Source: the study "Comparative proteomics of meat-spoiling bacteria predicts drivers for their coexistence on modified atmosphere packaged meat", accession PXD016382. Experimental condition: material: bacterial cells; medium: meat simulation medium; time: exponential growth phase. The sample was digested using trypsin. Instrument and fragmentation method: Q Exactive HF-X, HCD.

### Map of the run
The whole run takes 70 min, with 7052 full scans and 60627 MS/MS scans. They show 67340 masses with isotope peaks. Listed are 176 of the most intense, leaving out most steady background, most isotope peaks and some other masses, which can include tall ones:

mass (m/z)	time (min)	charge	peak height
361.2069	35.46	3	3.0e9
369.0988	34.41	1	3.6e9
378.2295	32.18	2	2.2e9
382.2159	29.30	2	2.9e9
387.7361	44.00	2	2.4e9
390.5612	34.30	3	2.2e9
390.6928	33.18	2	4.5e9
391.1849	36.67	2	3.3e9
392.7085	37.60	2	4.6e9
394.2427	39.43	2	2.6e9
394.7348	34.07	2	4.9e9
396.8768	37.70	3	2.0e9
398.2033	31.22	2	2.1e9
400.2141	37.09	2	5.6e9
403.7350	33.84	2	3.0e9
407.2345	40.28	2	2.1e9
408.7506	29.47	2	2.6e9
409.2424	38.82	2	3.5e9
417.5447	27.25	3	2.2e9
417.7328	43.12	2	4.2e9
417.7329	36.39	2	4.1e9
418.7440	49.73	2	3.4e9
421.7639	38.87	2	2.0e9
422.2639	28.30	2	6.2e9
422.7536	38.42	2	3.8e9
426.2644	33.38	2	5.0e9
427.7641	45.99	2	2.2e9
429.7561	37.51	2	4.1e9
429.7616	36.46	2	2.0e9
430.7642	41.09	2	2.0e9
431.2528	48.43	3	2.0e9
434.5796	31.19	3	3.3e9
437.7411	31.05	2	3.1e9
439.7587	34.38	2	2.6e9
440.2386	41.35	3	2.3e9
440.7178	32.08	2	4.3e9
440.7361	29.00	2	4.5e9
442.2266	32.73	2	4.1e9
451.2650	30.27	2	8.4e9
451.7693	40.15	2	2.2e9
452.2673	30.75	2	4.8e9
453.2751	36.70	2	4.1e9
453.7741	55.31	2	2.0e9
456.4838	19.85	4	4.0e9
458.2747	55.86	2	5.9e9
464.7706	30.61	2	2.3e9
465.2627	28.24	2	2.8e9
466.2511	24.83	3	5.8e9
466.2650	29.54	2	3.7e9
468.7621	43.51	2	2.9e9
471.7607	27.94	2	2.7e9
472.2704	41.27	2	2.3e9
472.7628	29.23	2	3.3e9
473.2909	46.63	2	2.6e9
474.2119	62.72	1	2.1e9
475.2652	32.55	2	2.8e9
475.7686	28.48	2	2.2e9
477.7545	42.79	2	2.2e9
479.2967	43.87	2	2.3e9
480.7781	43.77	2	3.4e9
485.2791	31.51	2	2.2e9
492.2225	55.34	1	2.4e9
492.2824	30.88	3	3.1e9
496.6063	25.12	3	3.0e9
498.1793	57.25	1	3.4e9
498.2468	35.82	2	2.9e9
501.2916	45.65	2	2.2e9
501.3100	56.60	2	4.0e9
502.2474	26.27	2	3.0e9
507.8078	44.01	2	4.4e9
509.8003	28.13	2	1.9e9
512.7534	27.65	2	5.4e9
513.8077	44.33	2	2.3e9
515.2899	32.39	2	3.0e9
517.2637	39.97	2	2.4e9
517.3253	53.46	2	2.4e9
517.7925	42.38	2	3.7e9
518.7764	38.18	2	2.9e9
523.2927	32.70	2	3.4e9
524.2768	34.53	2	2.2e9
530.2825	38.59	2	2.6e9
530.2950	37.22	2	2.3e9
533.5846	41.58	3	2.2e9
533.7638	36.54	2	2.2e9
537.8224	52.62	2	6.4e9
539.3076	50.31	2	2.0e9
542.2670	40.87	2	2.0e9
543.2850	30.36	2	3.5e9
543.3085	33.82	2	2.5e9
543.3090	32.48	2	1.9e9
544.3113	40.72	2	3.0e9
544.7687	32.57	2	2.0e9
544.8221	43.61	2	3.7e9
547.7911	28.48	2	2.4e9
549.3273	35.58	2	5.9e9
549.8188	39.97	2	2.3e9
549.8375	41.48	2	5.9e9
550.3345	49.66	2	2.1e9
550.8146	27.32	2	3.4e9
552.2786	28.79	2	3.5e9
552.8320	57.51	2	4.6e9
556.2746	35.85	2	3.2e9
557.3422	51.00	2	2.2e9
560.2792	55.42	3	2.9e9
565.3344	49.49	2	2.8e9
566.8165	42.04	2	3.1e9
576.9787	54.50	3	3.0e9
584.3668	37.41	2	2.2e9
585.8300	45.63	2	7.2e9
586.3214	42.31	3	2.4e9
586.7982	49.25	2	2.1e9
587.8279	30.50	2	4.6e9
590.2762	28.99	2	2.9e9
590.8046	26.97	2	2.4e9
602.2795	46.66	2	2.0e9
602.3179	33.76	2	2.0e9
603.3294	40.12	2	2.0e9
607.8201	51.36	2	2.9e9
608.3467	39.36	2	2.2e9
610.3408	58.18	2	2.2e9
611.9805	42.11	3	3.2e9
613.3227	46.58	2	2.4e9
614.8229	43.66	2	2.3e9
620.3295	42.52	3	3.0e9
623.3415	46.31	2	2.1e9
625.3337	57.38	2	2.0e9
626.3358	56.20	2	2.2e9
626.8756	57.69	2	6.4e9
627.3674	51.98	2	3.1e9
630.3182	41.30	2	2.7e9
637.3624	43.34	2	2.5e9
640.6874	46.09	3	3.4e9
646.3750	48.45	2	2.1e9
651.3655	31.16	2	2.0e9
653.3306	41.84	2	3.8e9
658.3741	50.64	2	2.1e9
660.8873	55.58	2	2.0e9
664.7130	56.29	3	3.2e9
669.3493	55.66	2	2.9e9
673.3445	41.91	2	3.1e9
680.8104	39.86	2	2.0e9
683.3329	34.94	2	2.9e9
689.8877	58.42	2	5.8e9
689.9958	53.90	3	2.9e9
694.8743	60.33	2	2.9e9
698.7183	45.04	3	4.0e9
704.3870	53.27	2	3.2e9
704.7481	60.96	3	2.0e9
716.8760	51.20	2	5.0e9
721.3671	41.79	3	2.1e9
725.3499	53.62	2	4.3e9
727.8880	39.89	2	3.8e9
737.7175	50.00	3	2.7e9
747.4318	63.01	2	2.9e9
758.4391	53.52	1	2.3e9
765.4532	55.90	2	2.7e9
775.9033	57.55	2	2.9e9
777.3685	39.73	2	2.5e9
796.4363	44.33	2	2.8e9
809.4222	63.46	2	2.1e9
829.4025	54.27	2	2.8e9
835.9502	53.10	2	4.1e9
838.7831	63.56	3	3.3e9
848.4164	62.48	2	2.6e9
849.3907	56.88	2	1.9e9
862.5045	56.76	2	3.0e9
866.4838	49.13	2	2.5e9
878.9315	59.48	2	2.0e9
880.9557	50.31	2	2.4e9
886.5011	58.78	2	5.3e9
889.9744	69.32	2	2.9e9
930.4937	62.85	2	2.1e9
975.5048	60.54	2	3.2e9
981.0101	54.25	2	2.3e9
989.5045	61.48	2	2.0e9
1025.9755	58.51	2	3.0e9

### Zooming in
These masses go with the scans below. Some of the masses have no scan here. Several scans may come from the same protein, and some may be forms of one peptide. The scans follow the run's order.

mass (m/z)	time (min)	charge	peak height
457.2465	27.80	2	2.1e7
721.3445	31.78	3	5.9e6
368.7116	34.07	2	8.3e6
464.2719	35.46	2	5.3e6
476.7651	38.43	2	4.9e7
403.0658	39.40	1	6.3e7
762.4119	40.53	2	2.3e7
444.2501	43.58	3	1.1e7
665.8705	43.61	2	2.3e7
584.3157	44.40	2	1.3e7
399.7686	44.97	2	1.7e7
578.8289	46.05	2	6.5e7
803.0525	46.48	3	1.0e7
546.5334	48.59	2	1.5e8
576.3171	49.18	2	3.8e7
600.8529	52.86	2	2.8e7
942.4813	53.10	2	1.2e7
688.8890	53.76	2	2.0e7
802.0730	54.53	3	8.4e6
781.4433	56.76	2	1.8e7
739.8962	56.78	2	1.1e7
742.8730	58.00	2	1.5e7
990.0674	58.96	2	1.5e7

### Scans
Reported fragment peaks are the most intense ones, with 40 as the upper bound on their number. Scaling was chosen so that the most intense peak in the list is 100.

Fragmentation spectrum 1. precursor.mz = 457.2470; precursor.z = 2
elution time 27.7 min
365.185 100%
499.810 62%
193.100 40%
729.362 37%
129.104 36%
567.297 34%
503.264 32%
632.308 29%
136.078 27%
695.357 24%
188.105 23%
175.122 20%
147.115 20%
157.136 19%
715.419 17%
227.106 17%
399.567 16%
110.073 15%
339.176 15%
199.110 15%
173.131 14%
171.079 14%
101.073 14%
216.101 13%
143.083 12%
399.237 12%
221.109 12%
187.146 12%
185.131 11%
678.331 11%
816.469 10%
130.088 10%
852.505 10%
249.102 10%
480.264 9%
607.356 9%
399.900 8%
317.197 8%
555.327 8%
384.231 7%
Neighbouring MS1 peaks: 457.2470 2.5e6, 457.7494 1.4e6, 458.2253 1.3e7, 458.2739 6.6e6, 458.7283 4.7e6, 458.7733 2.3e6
Peak identities:
| m/z | ion |
|---|---|
| 175.122 | y1 +R |
| 503.264 | y4 +VND |
| 632.308 | y5 +E |
| 729.362 | y6 +P |
| 365.185 | y6++ |
| 185.131 | b2 +IA |
| 157.136 | a2 |
Ranking:
1. IAPEVNDR, 0.99
Protein: DNA repair protein RadA (radA, A0AB35G140)

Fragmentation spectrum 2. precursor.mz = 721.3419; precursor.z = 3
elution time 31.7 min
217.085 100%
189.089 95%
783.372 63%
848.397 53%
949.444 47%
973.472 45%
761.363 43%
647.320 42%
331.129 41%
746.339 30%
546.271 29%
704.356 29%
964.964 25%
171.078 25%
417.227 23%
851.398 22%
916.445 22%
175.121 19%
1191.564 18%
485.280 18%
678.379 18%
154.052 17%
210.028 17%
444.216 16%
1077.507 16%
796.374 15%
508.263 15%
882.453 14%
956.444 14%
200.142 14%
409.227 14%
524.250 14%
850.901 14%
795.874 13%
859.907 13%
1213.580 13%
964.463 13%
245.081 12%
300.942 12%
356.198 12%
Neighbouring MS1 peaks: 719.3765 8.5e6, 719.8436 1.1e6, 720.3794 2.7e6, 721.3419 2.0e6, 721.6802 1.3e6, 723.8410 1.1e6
Peak identities:
| m/z | ion |
|---|---|
| 175.121 | y1 +R |
| 417.227 | y3 +NQ |
| 546.271 | y4 +E |
| 647.320 | y5 +T |
| 761.363 | y6 +N |
| 848.397 | y7 +S |
| 949.444 | y8 +T |
| 1077.507 | y10 +GA |
| 746.339 | y13++ +HYN |
| 795.874 | y14++ +V |
| 859.907 | y15++ +Q |
| 916.445 | y16++ +L |
| 973.472 | y17++ +N |
| 217.085 | b2 +SE |
| 331.129 | b3 +N |
| 444.216 | b4 +L |
| 1213.580 | b11 |
| 850.901 | y15-H2O++ |
| 851.398 | y15-NH3++ |
| 964.463 | y17-H2O++ |
| 964.964 | y17-NH3++ |
| 189.089 | a2 |
| 356.198 | int. NLQ |
| 796.374 | y14++ iso1 |
Ranking:
1. SENLQVHYNGATSNTENQR, 0.99
Protein: Cell division protein (KII88_03755, A0AB35FYS6)

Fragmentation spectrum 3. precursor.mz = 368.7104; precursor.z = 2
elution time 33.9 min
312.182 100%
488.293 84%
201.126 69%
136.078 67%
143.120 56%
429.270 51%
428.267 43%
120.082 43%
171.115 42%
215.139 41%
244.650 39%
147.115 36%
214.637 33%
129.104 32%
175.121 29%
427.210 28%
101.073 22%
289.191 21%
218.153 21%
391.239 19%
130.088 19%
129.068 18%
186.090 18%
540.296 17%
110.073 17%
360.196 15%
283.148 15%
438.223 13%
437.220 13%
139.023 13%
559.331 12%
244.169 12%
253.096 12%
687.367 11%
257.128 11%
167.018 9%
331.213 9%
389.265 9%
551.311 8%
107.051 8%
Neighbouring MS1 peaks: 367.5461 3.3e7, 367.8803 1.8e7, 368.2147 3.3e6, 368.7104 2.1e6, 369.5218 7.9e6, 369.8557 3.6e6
Peak identities:
| m/z | ion |
|---|---|
| 147.115 | y1 +K |
| 218.153 | y2 +A |
| 289.191 | y3 +A |
| 186.090 | b2 +QG |
| 129.104 | y1-H2O |
| 130.088 | y1-NH3 |
| 201.126 | y2-NH3 |
| 101.073 | a1 |
| 360.196 | precursor-NH3++ |
| 136.078 | Y immonium |
Ranking:
1. QGYVAAK, 0.90
Protein: UDP-N-acetylmuramoylalanine--D-glutamate ligase (murD, A0A1D2LHU6, Brochothrix thermosphacta)

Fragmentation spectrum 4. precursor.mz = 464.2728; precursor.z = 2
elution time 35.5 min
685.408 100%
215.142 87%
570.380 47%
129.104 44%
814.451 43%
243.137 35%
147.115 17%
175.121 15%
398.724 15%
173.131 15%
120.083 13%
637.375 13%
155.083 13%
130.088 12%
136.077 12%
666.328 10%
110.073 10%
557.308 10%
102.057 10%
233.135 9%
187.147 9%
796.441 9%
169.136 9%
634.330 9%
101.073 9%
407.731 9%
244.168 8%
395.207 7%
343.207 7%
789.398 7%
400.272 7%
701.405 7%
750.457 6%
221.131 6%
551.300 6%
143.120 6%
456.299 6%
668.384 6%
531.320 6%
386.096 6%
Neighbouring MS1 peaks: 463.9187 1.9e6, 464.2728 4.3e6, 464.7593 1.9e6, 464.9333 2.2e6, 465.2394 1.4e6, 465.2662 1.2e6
Peak identities:
| m/z | ion |
|---|---|
| 147.115 | y1 +K |
| 244.168 | y2 +P |
| 400.272 | y3 +R |
| 570.380 | y5 +GL |
| 685.408 | y6 +D |
| 343.207 | y6++ |
| 814.451 | y7 +E |
| 407.731 | y7++ |
| 243.137 | b2 +LE |
| 129.104 | y1-H2O |
| 130.088 | y1-NH3 |
| 668.384 | y6-NH3 |
| 796.441 | y7-H2O |
| 398.724 | y7-H2O++ |
| 215.142 | a2 |
| 102.057 | E immonium |
Ranking:
1. LEDGLRPK, 0.99
Protein: Toxin-antitoxin system HicB family antitoxin (KIJ07_06445, A0ABS7V3T5)

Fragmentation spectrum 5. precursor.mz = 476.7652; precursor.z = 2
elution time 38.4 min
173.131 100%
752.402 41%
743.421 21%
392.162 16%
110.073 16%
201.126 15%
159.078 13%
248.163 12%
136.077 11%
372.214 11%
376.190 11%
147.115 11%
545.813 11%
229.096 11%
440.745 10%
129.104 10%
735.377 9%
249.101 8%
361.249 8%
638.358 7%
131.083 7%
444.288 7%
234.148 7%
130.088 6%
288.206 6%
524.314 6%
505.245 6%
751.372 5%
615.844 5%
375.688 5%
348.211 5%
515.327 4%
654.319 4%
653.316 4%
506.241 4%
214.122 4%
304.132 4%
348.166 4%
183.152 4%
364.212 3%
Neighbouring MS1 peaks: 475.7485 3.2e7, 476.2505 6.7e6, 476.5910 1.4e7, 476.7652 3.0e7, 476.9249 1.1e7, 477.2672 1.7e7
Peak identities:
| m/z | ion |
|---|---|
| 147.115 | y1 +K |
| 248.163 | y2 +T |
| 361.249 | y3 +L |
| 524.314 | y4 +Y |
| 638.358 | y5 +N |
| 752.402 | y6 +N |
| 201.126 | b2 +SL |
| 129.104 | y1-H2O |
| 130.088 | y1-NH3 |
| 735.377 | y6-NH3 |
| 173.131 | a2 |
| 229.096 | int. NN |
| 392.162 | int. NNY |
| 505.245 | int. LNNY |
| 136.077 | Y immonium |
Ranking:
1. SLNNYLTK, 0.99
Protein: Toxin-antitoxin system HicB family antitoxin (KIJ07_06445, A0ABS7V3T5)

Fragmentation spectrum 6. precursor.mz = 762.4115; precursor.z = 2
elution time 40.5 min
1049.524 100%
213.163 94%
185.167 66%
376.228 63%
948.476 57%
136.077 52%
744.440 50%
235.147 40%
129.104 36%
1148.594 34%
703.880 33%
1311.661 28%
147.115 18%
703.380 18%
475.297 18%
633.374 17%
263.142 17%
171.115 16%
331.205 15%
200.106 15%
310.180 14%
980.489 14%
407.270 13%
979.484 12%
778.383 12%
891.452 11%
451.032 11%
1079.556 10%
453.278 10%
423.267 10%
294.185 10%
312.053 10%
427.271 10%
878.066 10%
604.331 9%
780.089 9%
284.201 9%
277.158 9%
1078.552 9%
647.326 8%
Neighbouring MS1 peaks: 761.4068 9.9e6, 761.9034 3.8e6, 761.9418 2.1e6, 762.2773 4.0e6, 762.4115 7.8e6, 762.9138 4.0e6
Peak identities:
| m/z | ion |
|---|---|
| 147.115 | y1 +K |
| 948.476 | y9 |
| 1148.594 | y11 +VT |
| 1311.661 | y12 +Y |
| 213.163 | b2 +VL |
| 376.228 | b3 +Y |
| 475.297 | b4 +V |
| 633.374 | b6 +TG |
| 891.452 | b8 +EE |
| 1049.524 | b10 +SA |
| 129.104 | y1-H2O |
| 647.326 | y12-H2O++ |
| 185.167 | a2 |
| 235.147 | int. YV-CO |
| 263.142 | int. YV |
| 277.158 | int. LY |
| 136.077 | Y immonium |
Ranking:
1. VLYVTGEESATQVK, 0.99
Protein: DNA repair protein RadA (radA, A0AB35G140)

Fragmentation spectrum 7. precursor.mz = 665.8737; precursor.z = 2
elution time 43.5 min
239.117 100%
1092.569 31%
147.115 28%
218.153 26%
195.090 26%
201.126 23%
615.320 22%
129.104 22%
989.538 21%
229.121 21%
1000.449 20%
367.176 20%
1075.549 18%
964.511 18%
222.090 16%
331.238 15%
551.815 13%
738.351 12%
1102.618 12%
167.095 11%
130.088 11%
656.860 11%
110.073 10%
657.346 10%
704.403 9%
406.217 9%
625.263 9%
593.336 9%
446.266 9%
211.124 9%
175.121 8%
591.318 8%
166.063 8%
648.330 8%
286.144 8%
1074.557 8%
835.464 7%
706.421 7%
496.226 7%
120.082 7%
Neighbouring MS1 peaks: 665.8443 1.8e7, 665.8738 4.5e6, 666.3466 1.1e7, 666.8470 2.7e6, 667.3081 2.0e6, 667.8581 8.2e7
Peak identities:
| m/z | ion |
|---|---|
| 147.115 | y1 +K |
| 591.318 | y5 |
| 704.403 | y6 +L |
| 989.538 | y9 +GDI |
| 1102.618 | y10 +I |
| 551.815 | y10++ |
| 229.121 | b2 +EV |
| 129.104 | y1-H2O |
| 130.088 | y1-NH3 |
| 201.126 | a2 |
| 286.144 | int. IGD |
Ranking:
1. EVIGDILSNDKK, 0.90
Protein: Cell division protein (KII88_03755, A0AB35FYS6)
Apparently also in the isolation window: THQEEIFDIAK (2+), giving y2 218.153, b2 239.117, y3 331.238, b3 367.176, y4 446.266, y5 593.336, b5 625.263, y6 706.421, b6 738.351, y7 835.464, y8 964.511, b8 1000.449, y9 1092.569

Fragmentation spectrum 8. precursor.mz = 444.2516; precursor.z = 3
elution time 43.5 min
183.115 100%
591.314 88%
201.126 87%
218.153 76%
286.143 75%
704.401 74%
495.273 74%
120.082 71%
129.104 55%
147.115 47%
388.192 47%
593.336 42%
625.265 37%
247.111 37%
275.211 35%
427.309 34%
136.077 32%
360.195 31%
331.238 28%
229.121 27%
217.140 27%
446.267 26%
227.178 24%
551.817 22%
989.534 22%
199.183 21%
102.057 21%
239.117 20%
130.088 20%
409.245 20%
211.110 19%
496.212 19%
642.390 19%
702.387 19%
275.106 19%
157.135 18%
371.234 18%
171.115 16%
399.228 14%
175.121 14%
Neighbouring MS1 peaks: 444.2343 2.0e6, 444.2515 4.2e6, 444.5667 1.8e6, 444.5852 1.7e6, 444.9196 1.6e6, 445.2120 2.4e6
Same neutral mass as scan 7, in a different charge state and at about the same time. Recurring here: that scan's b2, y1, y5, y6, y9 and y10++.
Peak identities:
| m/z | ion |
|---|---|
| 147.115 | y1 +K |
| 275.211 | y2 +K |
| 591.314 | y5 +SND |
| 704.401 | y6 +L |
| 409.245 | y7++ +I |
| 989.534 | y9 +GD |
| 495.273 | y9++ |
| 551.817 | y10++ +I |
| 229.121 | b2 +EV |
| 399.228 | b4 +IG |
| 129.104 | y1-H2O |
| 130.088 | y1-NH3 |
| 211.110 | b2-H2O |
| 102.057 | a1 |
| 201.126 | a2 |
| 371.234 | a4 |
| 286.143 | int. IGD |
Ranking:
1. EVIGDILSNDKK, 0.99
Protein: Cell division protein (KII88_03755, A0AB35FYS6)

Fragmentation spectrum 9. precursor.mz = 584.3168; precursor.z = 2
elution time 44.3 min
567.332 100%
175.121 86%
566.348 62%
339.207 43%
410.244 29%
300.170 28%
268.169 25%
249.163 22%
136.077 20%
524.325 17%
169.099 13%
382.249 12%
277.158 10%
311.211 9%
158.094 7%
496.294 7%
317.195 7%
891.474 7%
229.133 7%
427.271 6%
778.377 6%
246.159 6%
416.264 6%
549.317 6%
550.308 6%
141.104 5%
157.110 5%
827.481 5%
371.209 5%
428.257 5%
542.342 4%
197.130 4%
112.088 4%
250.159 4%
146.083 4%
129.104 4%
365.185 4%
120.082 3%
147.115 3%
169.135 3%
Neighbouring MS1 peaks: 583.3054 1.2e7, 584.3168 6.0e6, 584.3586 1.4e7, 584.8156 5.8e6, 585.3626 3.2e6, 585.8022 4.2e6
Peak identities:
| m/z | ion |
|---|---|
| 147.115 | y1 +K |
| 365.185 | y3 +M[+15.9949]A |
| 549.317 | y5 +AI |
| 778.377 | y7 +DN |
| 891.474 | y8 +I |
| 277.158 | b2 +YL |
| 129.104 | y1-H2O |
| 249.163 | a2 |
| 136.077 | Y immonium |
Ranking:
1. YLIDNAIM[+15.9949]AK, 0.90
Protein: Toxin-antitoxin system HicB family antitoxin (KIJ07_06445, A0ABS7V3T5)

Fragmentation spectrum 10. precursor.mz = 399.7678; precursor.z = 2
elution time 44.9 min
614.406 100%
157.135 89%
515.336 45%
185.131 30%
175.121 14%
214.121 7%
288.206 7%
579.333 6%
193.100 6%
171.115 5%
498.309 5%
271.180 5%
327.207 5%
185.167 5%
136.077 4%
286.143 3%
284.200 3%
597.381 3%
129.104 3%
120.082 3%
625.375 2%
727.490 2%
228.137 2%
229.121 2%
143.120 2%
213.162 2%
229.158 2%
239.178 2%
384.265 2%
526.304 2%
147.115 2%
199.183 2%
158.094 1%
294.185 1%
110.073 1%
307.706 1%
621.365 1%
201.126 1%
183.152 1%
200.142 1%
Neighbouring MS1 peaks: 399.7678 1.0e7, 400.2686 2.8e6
Peak identities:
| m/z | ion |
|---|---|
| 175.121 | y1 +R |
| 288.206 | y2 +I |
| 515.336 | y4 +NI |
| 614.406 | y5 +V |
| 307.706 | y5++ |
| 727.490 | y6 +I |
| 185.131 | b2 +AI |
| 284.200 | b3 +V |
| 158.094 | y1-NH3 |
| 271.180 | y2-NH3 |
| 384.265 | y3-NH3 |
| 498.309 | y4-NH3 |
| 597.381 | y5-NH3 |
| 157.135 | a2 |
| 185.167 | int. IV-CO |
| 200.142 | int. NI-CO |
| 213.162 | int. IV |
| 214.121 | int. VN |
| 228.137 | int. NI |
| 327.207 | int. IVN |
Ranking:
1. AIVNIIR, 0.85
Protein: Cell division protein (KII88_03755, A0AB35FYS6)

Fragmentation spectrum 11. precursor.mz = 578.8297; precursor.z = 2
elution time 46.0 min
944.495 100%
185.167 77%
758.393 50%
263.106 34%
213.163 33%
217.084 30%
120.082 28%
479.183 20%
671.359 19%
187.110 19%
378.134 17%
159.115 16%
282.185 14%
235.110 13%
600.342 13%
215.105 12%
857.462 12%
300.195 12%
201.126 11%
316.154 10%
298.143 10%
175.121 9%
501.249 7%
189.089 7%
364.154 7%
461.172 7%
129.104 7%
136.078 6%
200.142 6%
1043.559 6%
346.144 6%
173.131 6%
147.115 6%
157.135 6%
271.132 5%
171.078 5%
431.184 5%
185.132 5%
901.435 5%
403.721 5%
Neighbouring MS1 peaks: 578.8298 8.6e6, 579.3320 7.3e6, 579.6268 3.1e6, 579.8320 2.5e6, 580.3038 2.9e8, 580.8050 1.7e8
Peak identities:
| m/z | ion |
|---|---|
| 175.121 | y1 +R |
| 501.249 | y3 +YY |
| 671.359 | y5 +GI |
| 758.393 | y6 +S |
| 857.462 | y7 +V |
| 944.495 | y8 +S |
| 1043.559 | y9 +V |
| 213.163 | b2 +LV |
| 300.195 | b3 +S |
| 282.185 | b3-H2O |
| 185.167 | a2 |
| 159.115 | int. VS-CO |
| 187.110 | int. VS |
| 136.078 | Y immonium |
Ranking:
1. LVSVSGIYYR, 0.99
Protein: Toxin-antitoxin system HicB family antitoxin (KIJ07_06445, A0ABS7V3T5)

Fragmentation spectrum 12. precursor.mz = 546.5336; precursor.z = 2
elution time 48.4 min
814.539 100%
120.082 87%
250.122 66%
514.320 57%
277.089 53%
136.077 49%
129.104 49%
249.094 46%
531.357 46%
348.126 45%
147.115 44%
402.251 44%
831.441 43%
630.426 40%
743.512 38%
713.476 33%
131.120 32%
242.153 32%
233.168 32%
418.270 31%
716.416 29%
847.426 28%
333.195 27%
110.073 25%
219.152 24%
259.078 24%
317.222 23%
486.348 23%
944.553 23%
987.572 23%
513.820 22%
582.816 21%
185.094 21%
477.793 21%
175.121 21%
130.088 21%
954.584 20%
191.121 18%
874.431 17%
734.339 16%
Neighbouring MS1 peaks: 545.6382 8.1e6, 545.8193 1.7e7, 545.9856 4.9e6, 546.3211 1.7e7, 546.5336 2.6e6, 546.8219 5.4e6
Peak identities: no ion series assigned
Ranking: unknown

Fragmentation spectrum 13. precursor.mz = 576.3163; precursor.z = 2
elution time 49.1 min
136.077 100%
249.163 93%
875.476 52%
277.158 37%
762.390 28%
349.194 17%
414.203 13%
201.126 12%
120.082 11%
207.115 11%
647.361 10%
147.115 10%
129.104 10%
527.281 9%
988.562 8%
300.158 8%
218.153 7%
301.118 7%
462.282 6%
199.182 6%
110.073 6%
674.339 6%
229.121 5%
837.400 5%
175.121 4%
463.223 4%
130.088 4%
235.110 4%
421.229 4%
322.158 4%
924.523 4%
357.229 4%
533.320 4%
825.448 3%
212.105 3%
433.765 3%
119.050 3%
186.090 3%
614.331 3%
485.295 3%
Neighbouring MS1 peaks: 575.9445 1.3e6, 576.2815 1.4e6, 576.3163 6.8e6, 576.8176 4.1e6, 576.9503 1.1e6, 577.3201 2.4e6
Compared with scan 9, this peptide measures about 16.00 Da lighter. Shared peaks include scan 9's b2 and y1. Moved by the same mass: that scan's y5 to 533.320, y7 to 762.390, y8 to 875.476.
Peak identities:
| m/z | ion |
|---|---|
| 147.115 | y1 +K |
| 218.153 | y2 +A |
| 349.194 | y3 +M |
| 462.282 | y4 +I |
| 533.320 | y5 +A |
| 647.361 | y6 +N |
| 762.390 | y7 +D |
| 875.476 | y8 +I |
| 988.562 | y9 +L |
| 277.158 | b2 +YL |
| 129.104 | y1-H2O |
| 130.088 | y1-NH3 |
| 201.126 | y2-NH3 |
| 249.163 | a2 |
| 186.090 | int. NA |
| 229.121 | int. ID |
| 301.118 | int. DNA |
| 414.203 | int. IDNA |
| 136.077 | Y immonium |
Ranking:
1. YLIDNAIMAK, 0.99
Protein: Toxin-antitoxin system HicB family antitoxin (KIJ07_06445, A0ABS7V3T5)

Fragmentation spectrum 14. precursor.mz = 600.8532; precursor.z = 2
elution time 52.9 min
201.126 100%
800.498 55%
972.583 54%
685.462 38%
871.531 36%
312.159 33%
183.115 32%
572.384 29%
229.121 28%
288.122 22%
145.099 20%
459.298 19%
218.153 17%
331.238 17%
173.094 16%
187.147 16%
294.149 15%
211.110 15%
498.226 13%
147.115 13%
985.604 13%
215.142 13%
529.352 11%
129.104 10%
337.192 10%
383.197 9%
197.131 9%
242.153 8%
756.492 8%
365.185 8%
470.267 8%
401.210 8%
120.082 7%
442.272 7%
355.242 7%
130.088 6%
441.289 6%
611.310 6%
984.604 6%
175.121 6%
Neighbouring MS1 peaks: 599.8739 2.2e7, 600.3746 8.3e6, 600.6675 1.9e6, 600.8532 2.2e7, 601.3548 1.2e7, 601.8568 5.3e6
Peak identities:
| m/z | ion |
|---|---|
| 147.115 | y1 +K |
| 218.153 | y2 +A |
| 331.238 | y3 +I |
| 459.298 | y4 +Q |
| 572.384 | y5 +L |
| 800.498 | y7 +DL |
| 871.531 | y8 +A |
| 972.583 | y9 +T |
| 229.121 | b2 +EV |
| 401.210 | b4 +TA |
| 129.104 | y1-H2O |
| 130.088 | y1-NH3 |
| 441.289 | y4-H2O |
| 442.272 | y4-NH3 |
| 211.110 | b2-H2O |
| 312.159 | b3-H2O |
| 383.197 | b4-H2O |
| 498.226 | b5-H2O |
| 611.310 | b6-H2O |
| 201.126 | a2 |
| 145.099 | int. TA-CO |
| 173.094 | int. TA |
| 242.153 | int. LQ |
| 288.122 | int. TAD |
| 470.267 | int. DLLQ |
Ranking:
1. EVTADLLQIAK, 0.99
Protein: DNA repair protein RadA (radA, A0AB35G140)

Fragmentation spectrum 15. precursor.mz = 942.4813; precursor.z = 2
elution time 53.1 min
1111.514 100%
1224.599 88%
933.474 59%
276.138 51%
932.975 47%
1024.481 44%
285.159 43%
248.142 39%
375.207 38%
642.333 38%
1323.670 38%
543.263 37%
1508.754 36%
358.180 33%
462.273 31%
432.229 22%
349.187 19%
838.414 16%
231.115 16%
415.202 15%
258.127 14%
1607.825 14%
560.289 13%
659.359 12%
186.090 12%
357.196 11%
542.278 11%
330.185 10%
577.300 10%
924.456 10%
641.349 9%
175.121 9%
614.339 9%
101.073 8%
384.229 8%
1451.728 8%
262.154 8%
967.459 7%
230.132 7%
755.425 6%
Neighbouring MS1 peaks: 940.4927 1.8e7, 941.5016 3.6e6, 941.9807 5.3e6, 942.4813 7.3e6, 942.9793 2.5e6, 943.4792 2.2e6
Peak identities:
| m/z | ion |
|---|---|
| 175.121 | y1 +R |
| 262.154 | y2 +S |
| 349.187 | y3 +S |
| 462.273 | y4 +L |
| 577.300 | y5 +D |
| 838.414 | y7 +NF |
| 967.459 | y8 +E |
| 1024.481 | y9 +G |
| 1111.514 | y10 +S |
| 1224.599 | y11 +I |
| 1323.670 | y12 +V |
| 1451.728 | y13 +Q |
| 1508.754 | y14 +G |
| 1607.825 | y15 +V |
| 276.138 | b2 +QF |
| 375.207 | b3 +V |
| 432.229 | b4 +G |
| 560.289 | b5 +Q |
| 659.359 | b6 +V |
| 258.127 | b2-H2O |
| 357.196 | b3-H2O |
| 358.180 | b3-NH3 |
| 415.202 | b4-NH3 |
| 542.278 | b5-H2O |
| 543.263 | b5-NH3 |
| 641.349 | b6-H2O |
| 642.333 | b6-NH3 |
| 755.425 | b7-NH3 |
| 101.073 | a1 |
| 248.142 | a2 |
| 932.975 | precursor-H2O++ |
| 933.474 | precursor-NH3++ |
| 186.090 | int. GQ |
| 285.159 | int. VGQ |
| 384.229 | int. VGQV |
Ranking:
1. QFVGQVISGENFDLSSR isolated at M+1, 0.99
Protein: Toxin-antitoxin system HicB family antitoxin (KIJ07_06445, A0ABS7V3T5)

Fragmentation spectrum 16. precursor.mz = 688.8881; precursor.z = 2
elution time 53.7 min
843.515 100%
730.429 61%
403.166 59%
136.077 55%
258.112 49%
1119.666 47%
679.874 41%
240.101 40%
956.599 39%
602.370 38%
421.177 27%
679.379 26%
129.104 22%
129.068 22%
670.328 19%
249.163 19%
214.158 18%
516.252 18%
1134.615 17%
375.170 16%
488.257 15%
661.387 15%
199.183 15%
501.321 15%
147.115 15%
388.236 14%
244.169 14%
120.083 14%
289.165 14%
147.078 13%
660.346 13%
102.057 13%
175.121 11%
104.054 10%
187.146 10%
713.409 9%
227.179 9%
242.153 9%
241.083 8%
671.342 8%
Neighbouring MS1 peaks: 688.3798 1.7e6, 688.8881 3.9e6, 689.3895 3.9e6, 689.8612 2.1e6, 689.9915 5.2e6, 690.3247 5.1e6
Peak identities:
| m/z | ion |
|---|---|
| 175.121 | y1 +R |
| 289.165 | y2 +N |
| 388.236 | y3 +V |
| 501.321 | y4 +L |
| 602.370 | y5 +T |
| 730.429 | y6 +Q |
| 843.515 | y7 +L |
| 956.599 | y8 +I |
| 1119.666 | y9 +Y |
| 258.112 | b2 +EQ |
| 421.177 | b3 +Y |
| 713.409 | y6-NH3 |
| 240.101 | b2-H2O |
| 241.083 | b2-NH3 |
| 403.166 | b3-H2O |
| 516.252 | b4-H2O |
| 102.057 | a1 |
| 199.183 | int. IL-CO |
| 214.158 | int. LQ-CO |
| 227.179 | int. IL |
| 242.153 | int. LQ |
| 136.077 | Y immonium |
Ranking:
1. EQYILQTLVNR, 0.99
Protein: Cell division protein (KII88_03755, A0AB35FYS6)

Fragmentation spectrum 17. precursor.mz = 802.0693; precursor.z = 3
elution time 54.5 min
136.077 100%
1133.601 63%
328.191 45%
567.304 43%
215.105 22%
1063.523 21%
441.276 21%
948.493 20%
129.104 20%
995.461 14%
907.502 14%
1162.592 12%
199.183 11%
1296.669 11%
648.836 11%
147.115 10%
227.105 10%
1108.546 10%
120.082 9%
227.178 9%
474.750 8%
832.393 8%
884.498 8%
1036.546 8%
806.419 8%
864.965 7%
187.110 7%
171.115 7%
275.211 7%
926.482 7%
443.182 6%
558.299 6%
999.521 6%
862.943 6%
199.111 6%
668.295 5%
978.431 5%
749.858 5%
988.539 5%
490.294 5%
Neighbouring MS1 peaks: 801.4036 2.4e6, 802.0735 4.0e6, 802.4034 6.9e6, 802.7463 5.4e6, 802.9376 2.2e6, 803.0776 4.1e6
Peak identities:
| m/z | ion |
|---|---|
| 147.115 | y1 +K |
| 275.211 | y2 +K |
| 907.502 | y8 |
| 1036.546 | y9 +E |
| 1133.601 | y10 +P |
| 567.304 | y10++ |
| 1296.669 | y11 +Y |
| 648.836 | y11++ |
| 171.115 | b2 +LG |
| 832.393 | b8 |
| 995.461 | b9 +Y |
| 1108.546 | b10 +L |
| 129.104 | y1-H2O |
| 558.299 | y10-H2O++ |
| 668.295 | b7-NH3 |
| 978.431 | b9-NH3 |
| 199.111 | int. PE-CO |
| 227.105 | int. PE |
| 443.182 | int. PETD |
| 120.082 | F immonium |
| 136.077 | Y immonium |
Ranking:
1. LGVGNDEFYLYPETDMTAIKK, 0.90
Protein: DNA repair protein RadA (radA, A0AB35G140)
Apparently also in the isolation window: DVLLVDPM[+15.9949]LATGGSAK (2+), giving b2 215.105, b3 328.191, b4 441.276, y10 948.493, y11 1063.523, y12 1162.592

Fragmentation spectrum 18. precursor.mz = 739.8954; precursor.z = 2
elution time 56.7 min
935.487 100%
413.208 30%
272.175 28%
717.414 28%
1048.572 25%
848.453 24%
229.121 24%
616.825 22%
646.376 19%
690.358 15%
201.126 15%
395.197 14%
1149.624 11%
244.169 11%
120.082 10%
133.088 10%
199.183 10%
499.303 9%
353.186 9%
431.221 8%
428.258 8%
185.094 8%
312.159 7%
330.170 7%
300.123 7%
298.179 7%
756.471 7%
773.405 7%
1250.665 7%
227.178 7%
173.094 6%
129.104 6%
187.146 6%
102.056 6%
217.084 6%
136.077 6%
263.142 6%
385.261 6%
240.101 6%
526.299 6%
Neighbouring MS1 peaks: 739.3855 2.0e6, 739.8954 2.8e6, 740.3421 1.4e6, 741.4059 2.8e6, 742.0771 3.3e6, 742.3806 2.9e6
Peak identities:
| m/z | ion |
|---|---|
| 272.175 | y2 +PR |
| 385.261 | y3 +I |
| 499.303 | y4 +N |
| 646.376 | y5 +F |
| 717.414 | y6 +A |
| 848.453 | y7 +M |
| 935.487 | y8 +S |
| 1048.572 | y9 +I |
| 1149.624 | y10 +T |
| 1250.665 | y11 +T |
| 229.121 | b2 +ID |
| 330.170 | b3 +T |
| 431.221 | b4 +T |
| 312.159 | b3-H2O |
| 413.208 | b4-H2O |
| 526.299 | b5-H2O |
| 201.126 | a2 |
| 217.084 | int. DT |
| 120.082 | F immonium |
Ranking:
1. IDTTISMAFNIPR, 0.99
Protein: Cell division protein (KII88_03755, A0AB35FYS6)

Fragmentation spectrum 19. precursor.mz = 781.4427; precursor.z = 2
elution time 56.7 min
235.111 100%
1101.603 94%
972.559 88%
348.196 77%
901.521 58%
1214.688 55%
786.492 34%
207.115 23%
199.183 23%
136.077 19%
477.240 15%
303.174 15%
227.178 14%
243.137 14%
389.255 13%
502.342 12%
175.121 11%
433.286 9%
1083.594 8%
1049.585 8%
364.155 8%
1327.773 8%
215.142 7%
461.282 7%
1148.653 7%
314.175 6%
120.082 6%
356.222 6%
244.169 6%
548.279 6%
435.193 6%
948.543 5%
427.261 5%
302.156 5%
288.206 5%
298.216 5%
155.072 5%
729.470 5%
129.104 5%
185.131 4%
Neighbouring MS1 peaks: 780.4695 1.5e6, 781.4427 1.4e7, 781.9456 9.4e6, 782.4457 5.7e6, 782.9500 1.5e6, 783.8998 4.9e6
Peak identities:
| m/z | ion |
|---|---|
| 175.121 | y1 +R |
| 288.206 | y2 +L |
| 389.255 | y3 +T |
| 502.342 | y4 +L |
| 729.470 | y6 +NI |
| 786.492 | y7 +G |
| 901.521 | y8 +N[+0.9840] |
| 972.559 | y9 +A |
| 1101.603 | y10 +E |
| 1214.688 | y11 +I |
| 1327.773 | y12 +I |
| 235.111 | b2 +YA |
| 348.196 | b3 +I |
| 461.282 | b4 +I |
| 1083.594 | y10-H2O |
| 207.115 | a2 |
| 433.286 | a4 |
| 185.131 | int. AI |
| 199.183 | int. II-CO |
| 215.142 | int. LT |
| 227.178 | int. II |
| 243.137 | int. IE |
| 298.216 | int. AII |
| 314.175 | int. IEA |
| 356.222 | int. IIE |
| 427.261 | int. AIIE |
| 136.077 | Y immonium |
Ranking:
1. YAIIEAN[+0.9840]GNILTLR, 0.99
Protein: Toxin-antitoxin system HicB family antitoxin (KIJ07_06445, A0ABS7V3T5)

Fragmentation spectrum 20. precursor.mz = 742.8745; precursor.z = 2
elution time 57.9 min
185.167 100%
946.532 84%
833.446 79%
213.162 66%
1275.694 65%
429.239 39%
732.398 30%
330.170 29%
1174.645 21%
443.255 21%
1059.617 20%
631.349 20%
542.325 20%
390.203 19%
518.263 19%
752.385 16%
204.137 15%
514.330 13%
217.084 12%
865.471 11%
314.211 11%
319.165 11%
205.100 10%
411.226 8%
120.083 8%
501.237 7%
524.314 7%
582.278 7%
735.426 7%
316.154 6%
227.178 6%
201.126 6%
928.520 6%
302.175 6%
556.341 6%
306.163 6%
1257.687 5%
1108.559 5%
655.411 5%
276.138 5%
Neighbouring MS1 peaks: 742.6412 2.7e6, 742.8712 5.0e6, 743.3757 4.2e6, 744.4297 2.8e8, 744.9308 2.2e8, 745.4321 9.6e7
Peak identities:
| m/z | ion |
|---|---|
| 306.163 | y2 +MR |
| 582.278 | y4 +FE |
| 752.385 | y6 +GI |
| 865.471 | y7 +L |
| 1108.559 | y9 +NE |
| 205.100 | b2 +FG |
| 276.138 | b3 +A |
| 120.083 | F immonium |
Ranking:
1. FGATNELGIFEMR, 0.90
Protein: DNA repair protein RadA (radA, A0AB35G140)

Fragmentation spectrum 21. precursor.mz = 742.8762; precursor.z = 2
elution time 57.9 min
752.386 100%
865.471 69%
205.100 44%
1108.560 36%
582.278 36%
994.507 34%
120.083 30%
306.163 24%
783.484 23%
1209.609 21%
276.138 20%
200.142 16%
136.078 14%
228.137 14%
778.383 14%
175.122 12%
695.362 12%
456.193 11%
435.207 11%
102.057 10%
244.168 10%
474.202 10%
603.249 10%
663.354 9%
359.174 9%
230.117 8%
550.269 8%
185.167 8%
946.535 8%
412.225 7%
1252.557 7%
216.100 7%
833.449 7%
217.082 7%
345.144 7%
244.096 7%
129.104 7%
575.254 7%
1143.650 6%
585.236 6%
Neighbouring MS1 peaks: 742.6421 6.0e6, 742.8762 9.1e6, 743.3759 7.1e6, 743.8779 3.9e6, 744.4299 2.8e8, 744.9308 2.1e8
The same precursor as scan 20 and at about the same time. Shared peaks include scan 20's b2, b3, y2, y4, y6, y7 and y9.
Peak identities:
| m/z | ion |
|---|---|
| 175.122 | y1 +R |
| 306.163 | y2 +M |
| 435.207 | y3 +E |
| 582.278 | y4 +F |
| 695.362 | y5 +I |
| 752.386 | y6 +G |
| 865.471 | y7 +L |
| 994.507 | y8 +E |
| 1108.560 | y9 +N |
| 1209.609 | y10 +T |
| 205.100 | b2 +FG |
| 276.138 | b3 +A |
| 359.174 | b4-H2O |
| 474.202 | b5-NH3 |
| 603.249 | b6-NH3 |
| 216.100 | int. TN |
| 230.117 | int. GAT |
| 244.096 | int. NE |
| 345.144 | int. TNE |
| 102.057 | E immonium |
| 120.083 | F immonium |
Ranking:
1. FGATNELGIFEMR, 0.99
Protein: DNA repair protein RadA (radA, A0AB35G140)

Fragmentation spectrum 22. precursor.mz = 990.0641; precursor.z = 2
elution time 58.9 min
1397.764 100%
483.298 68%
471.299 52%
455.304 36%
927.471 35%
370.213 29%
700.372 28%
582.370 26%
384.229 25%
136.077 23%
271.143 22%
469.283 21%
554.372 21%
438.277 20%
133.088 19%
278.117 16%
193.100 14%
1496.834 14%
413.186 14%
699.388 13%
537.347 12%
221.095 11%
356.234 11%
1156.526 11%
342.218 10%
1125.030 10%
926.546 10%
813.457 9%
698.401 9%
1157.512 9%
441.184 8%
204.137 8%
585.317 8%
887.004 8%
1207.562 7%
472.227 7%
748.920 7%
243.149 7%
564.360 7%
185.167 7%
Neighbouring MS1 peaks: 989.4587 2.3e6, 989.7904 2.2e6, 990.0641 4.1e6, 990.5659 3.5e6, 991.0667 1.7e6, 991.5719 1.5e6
Peak identities:
| m/z | ion |
|---|---|
| 204.137 | y2 +GK |
| 471.299 | y5 +PGI |
| 700.372 | y8 +GGD |
| 813.457 | y9 +I |
| 926.546 | y10 +L |
| 1397.764 | y15 |
| 699.388 | y15++ |
| 1496.834 | y16 +V |
| 748.920 | y16++ |
| 384.229 | b5 |
| 483.298 | b6 +V |
| 582.370 | b7 +V |
| 356.234 | y4-H2O |
| 564.360 | b7-H2O |
| 185.167 | a2 |
| 455.304 | a6 |
| 554.372 | a7 |
| 271.143 | int. GGGV |
| 472.227 | int. PGSMV |
| 585.317 | int. PGSMVL |
Ranking:
1. VLGGGVVPGSMVLIGGDPGIGK, 0.90
Protein: DNA repair protein RadA (radA, A0AB35G140)

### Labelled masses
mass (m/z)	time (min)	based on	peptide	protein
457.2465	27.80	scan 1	IAPEVNDR	radA
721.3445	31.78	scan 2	SENLQVHYNGATSNTENQR	Cell division protein (A0AB35FYS6)
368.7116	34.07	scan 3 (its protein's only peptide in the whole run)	QGYVAAK	murD (rests on one peptide)
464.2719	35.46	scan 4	LEDGLRPK	Toxin-antitoxin system HicB family antitoxin (A0ABS7V3T5)
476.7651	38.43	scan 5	SLNNYLTK	Toxin-antitoxin system HicB family antitoxin (A0ABS7V3T5)
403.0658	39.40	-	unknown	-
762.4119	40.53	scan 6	VLYVTGEESATQVK	radA
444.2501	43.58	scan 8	EVIGDILSNDKK	Cell division protein (A0AB35FYS6)
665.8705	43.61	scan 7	EVIGDILSNDKK	Cell division protein (A0AB35FYS6)
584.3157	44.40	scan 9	YLIDNAIM[+15.9949]AK	Toxin-antitoxin system HicB family antitoxin (A0ABS7V3T5)
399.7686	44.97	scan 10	AIVNIIR	Cell division protein (A0AB35FYS6)
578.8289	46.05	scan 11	LVSVSGIYYR	Toxin-antitoxin system HicB family antitoxin (A0ABS7V3T5)
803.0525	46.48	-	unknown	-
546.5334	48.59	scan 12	unknown	-
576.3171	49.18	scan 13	YLIDNAIMAK	Toxin-antitoxin system HicB family antitoxin (A0ABS7V3T5)
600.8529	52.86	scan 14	EVTADLLQIAK	radA
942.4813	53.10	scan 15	QFVGQVISGENFDLSSR isolated at M+1	Toxin-antitoxin system HicB family antitoxin (A0ABS7V3T5)
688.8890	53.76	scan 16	EQYILQTLVNR	Cell division protein (A0AB35FYS6)
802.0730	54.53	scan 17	LGVGNDEFYLYPETDMTAIKK	radA
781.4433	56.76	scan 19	YAIIEAN[+0.9840]GNILTLR	Toxin-antitoxin system HicB family antitoxin (A0ABS7V3T5)
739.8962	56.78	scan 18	IDTTISMAFNIPR	Cell division protein (A0AB35FYS6)
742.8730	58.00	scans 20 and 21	FGATNELGIFEMR	radA
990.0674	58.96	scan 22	VLGGGVVPGSMVLIGGDPGIGK	radA

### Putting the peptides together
- Scans 1, 6, 14, 17, 20, 21 and 22: 6 peptides of DNA repair protein RadA (radA, A0AB35G140). These scans cover residues 38-45, 82-103, 120-133, 139-159, 194-204 and 256-268 of its 455 residues.
- Scans 2, 7, 8, 10, 16 and 18: 5 peptides of Cell division protein (KII88_03755, A0AB35FYS6). These scans cover residues 46-75, 123-134, 188-200 and 256-262 of its 263 residues.
- Scans 4, 5, 9, 11, 13, 15 and 19: 6 peptides of Toxin-antitoxin system HicB family antitoxin (KIJ07_06445, A0ABS7V3T5). These scans cover residues 37-44, 46-53, 59-95 and 100-113 of its 116 residues.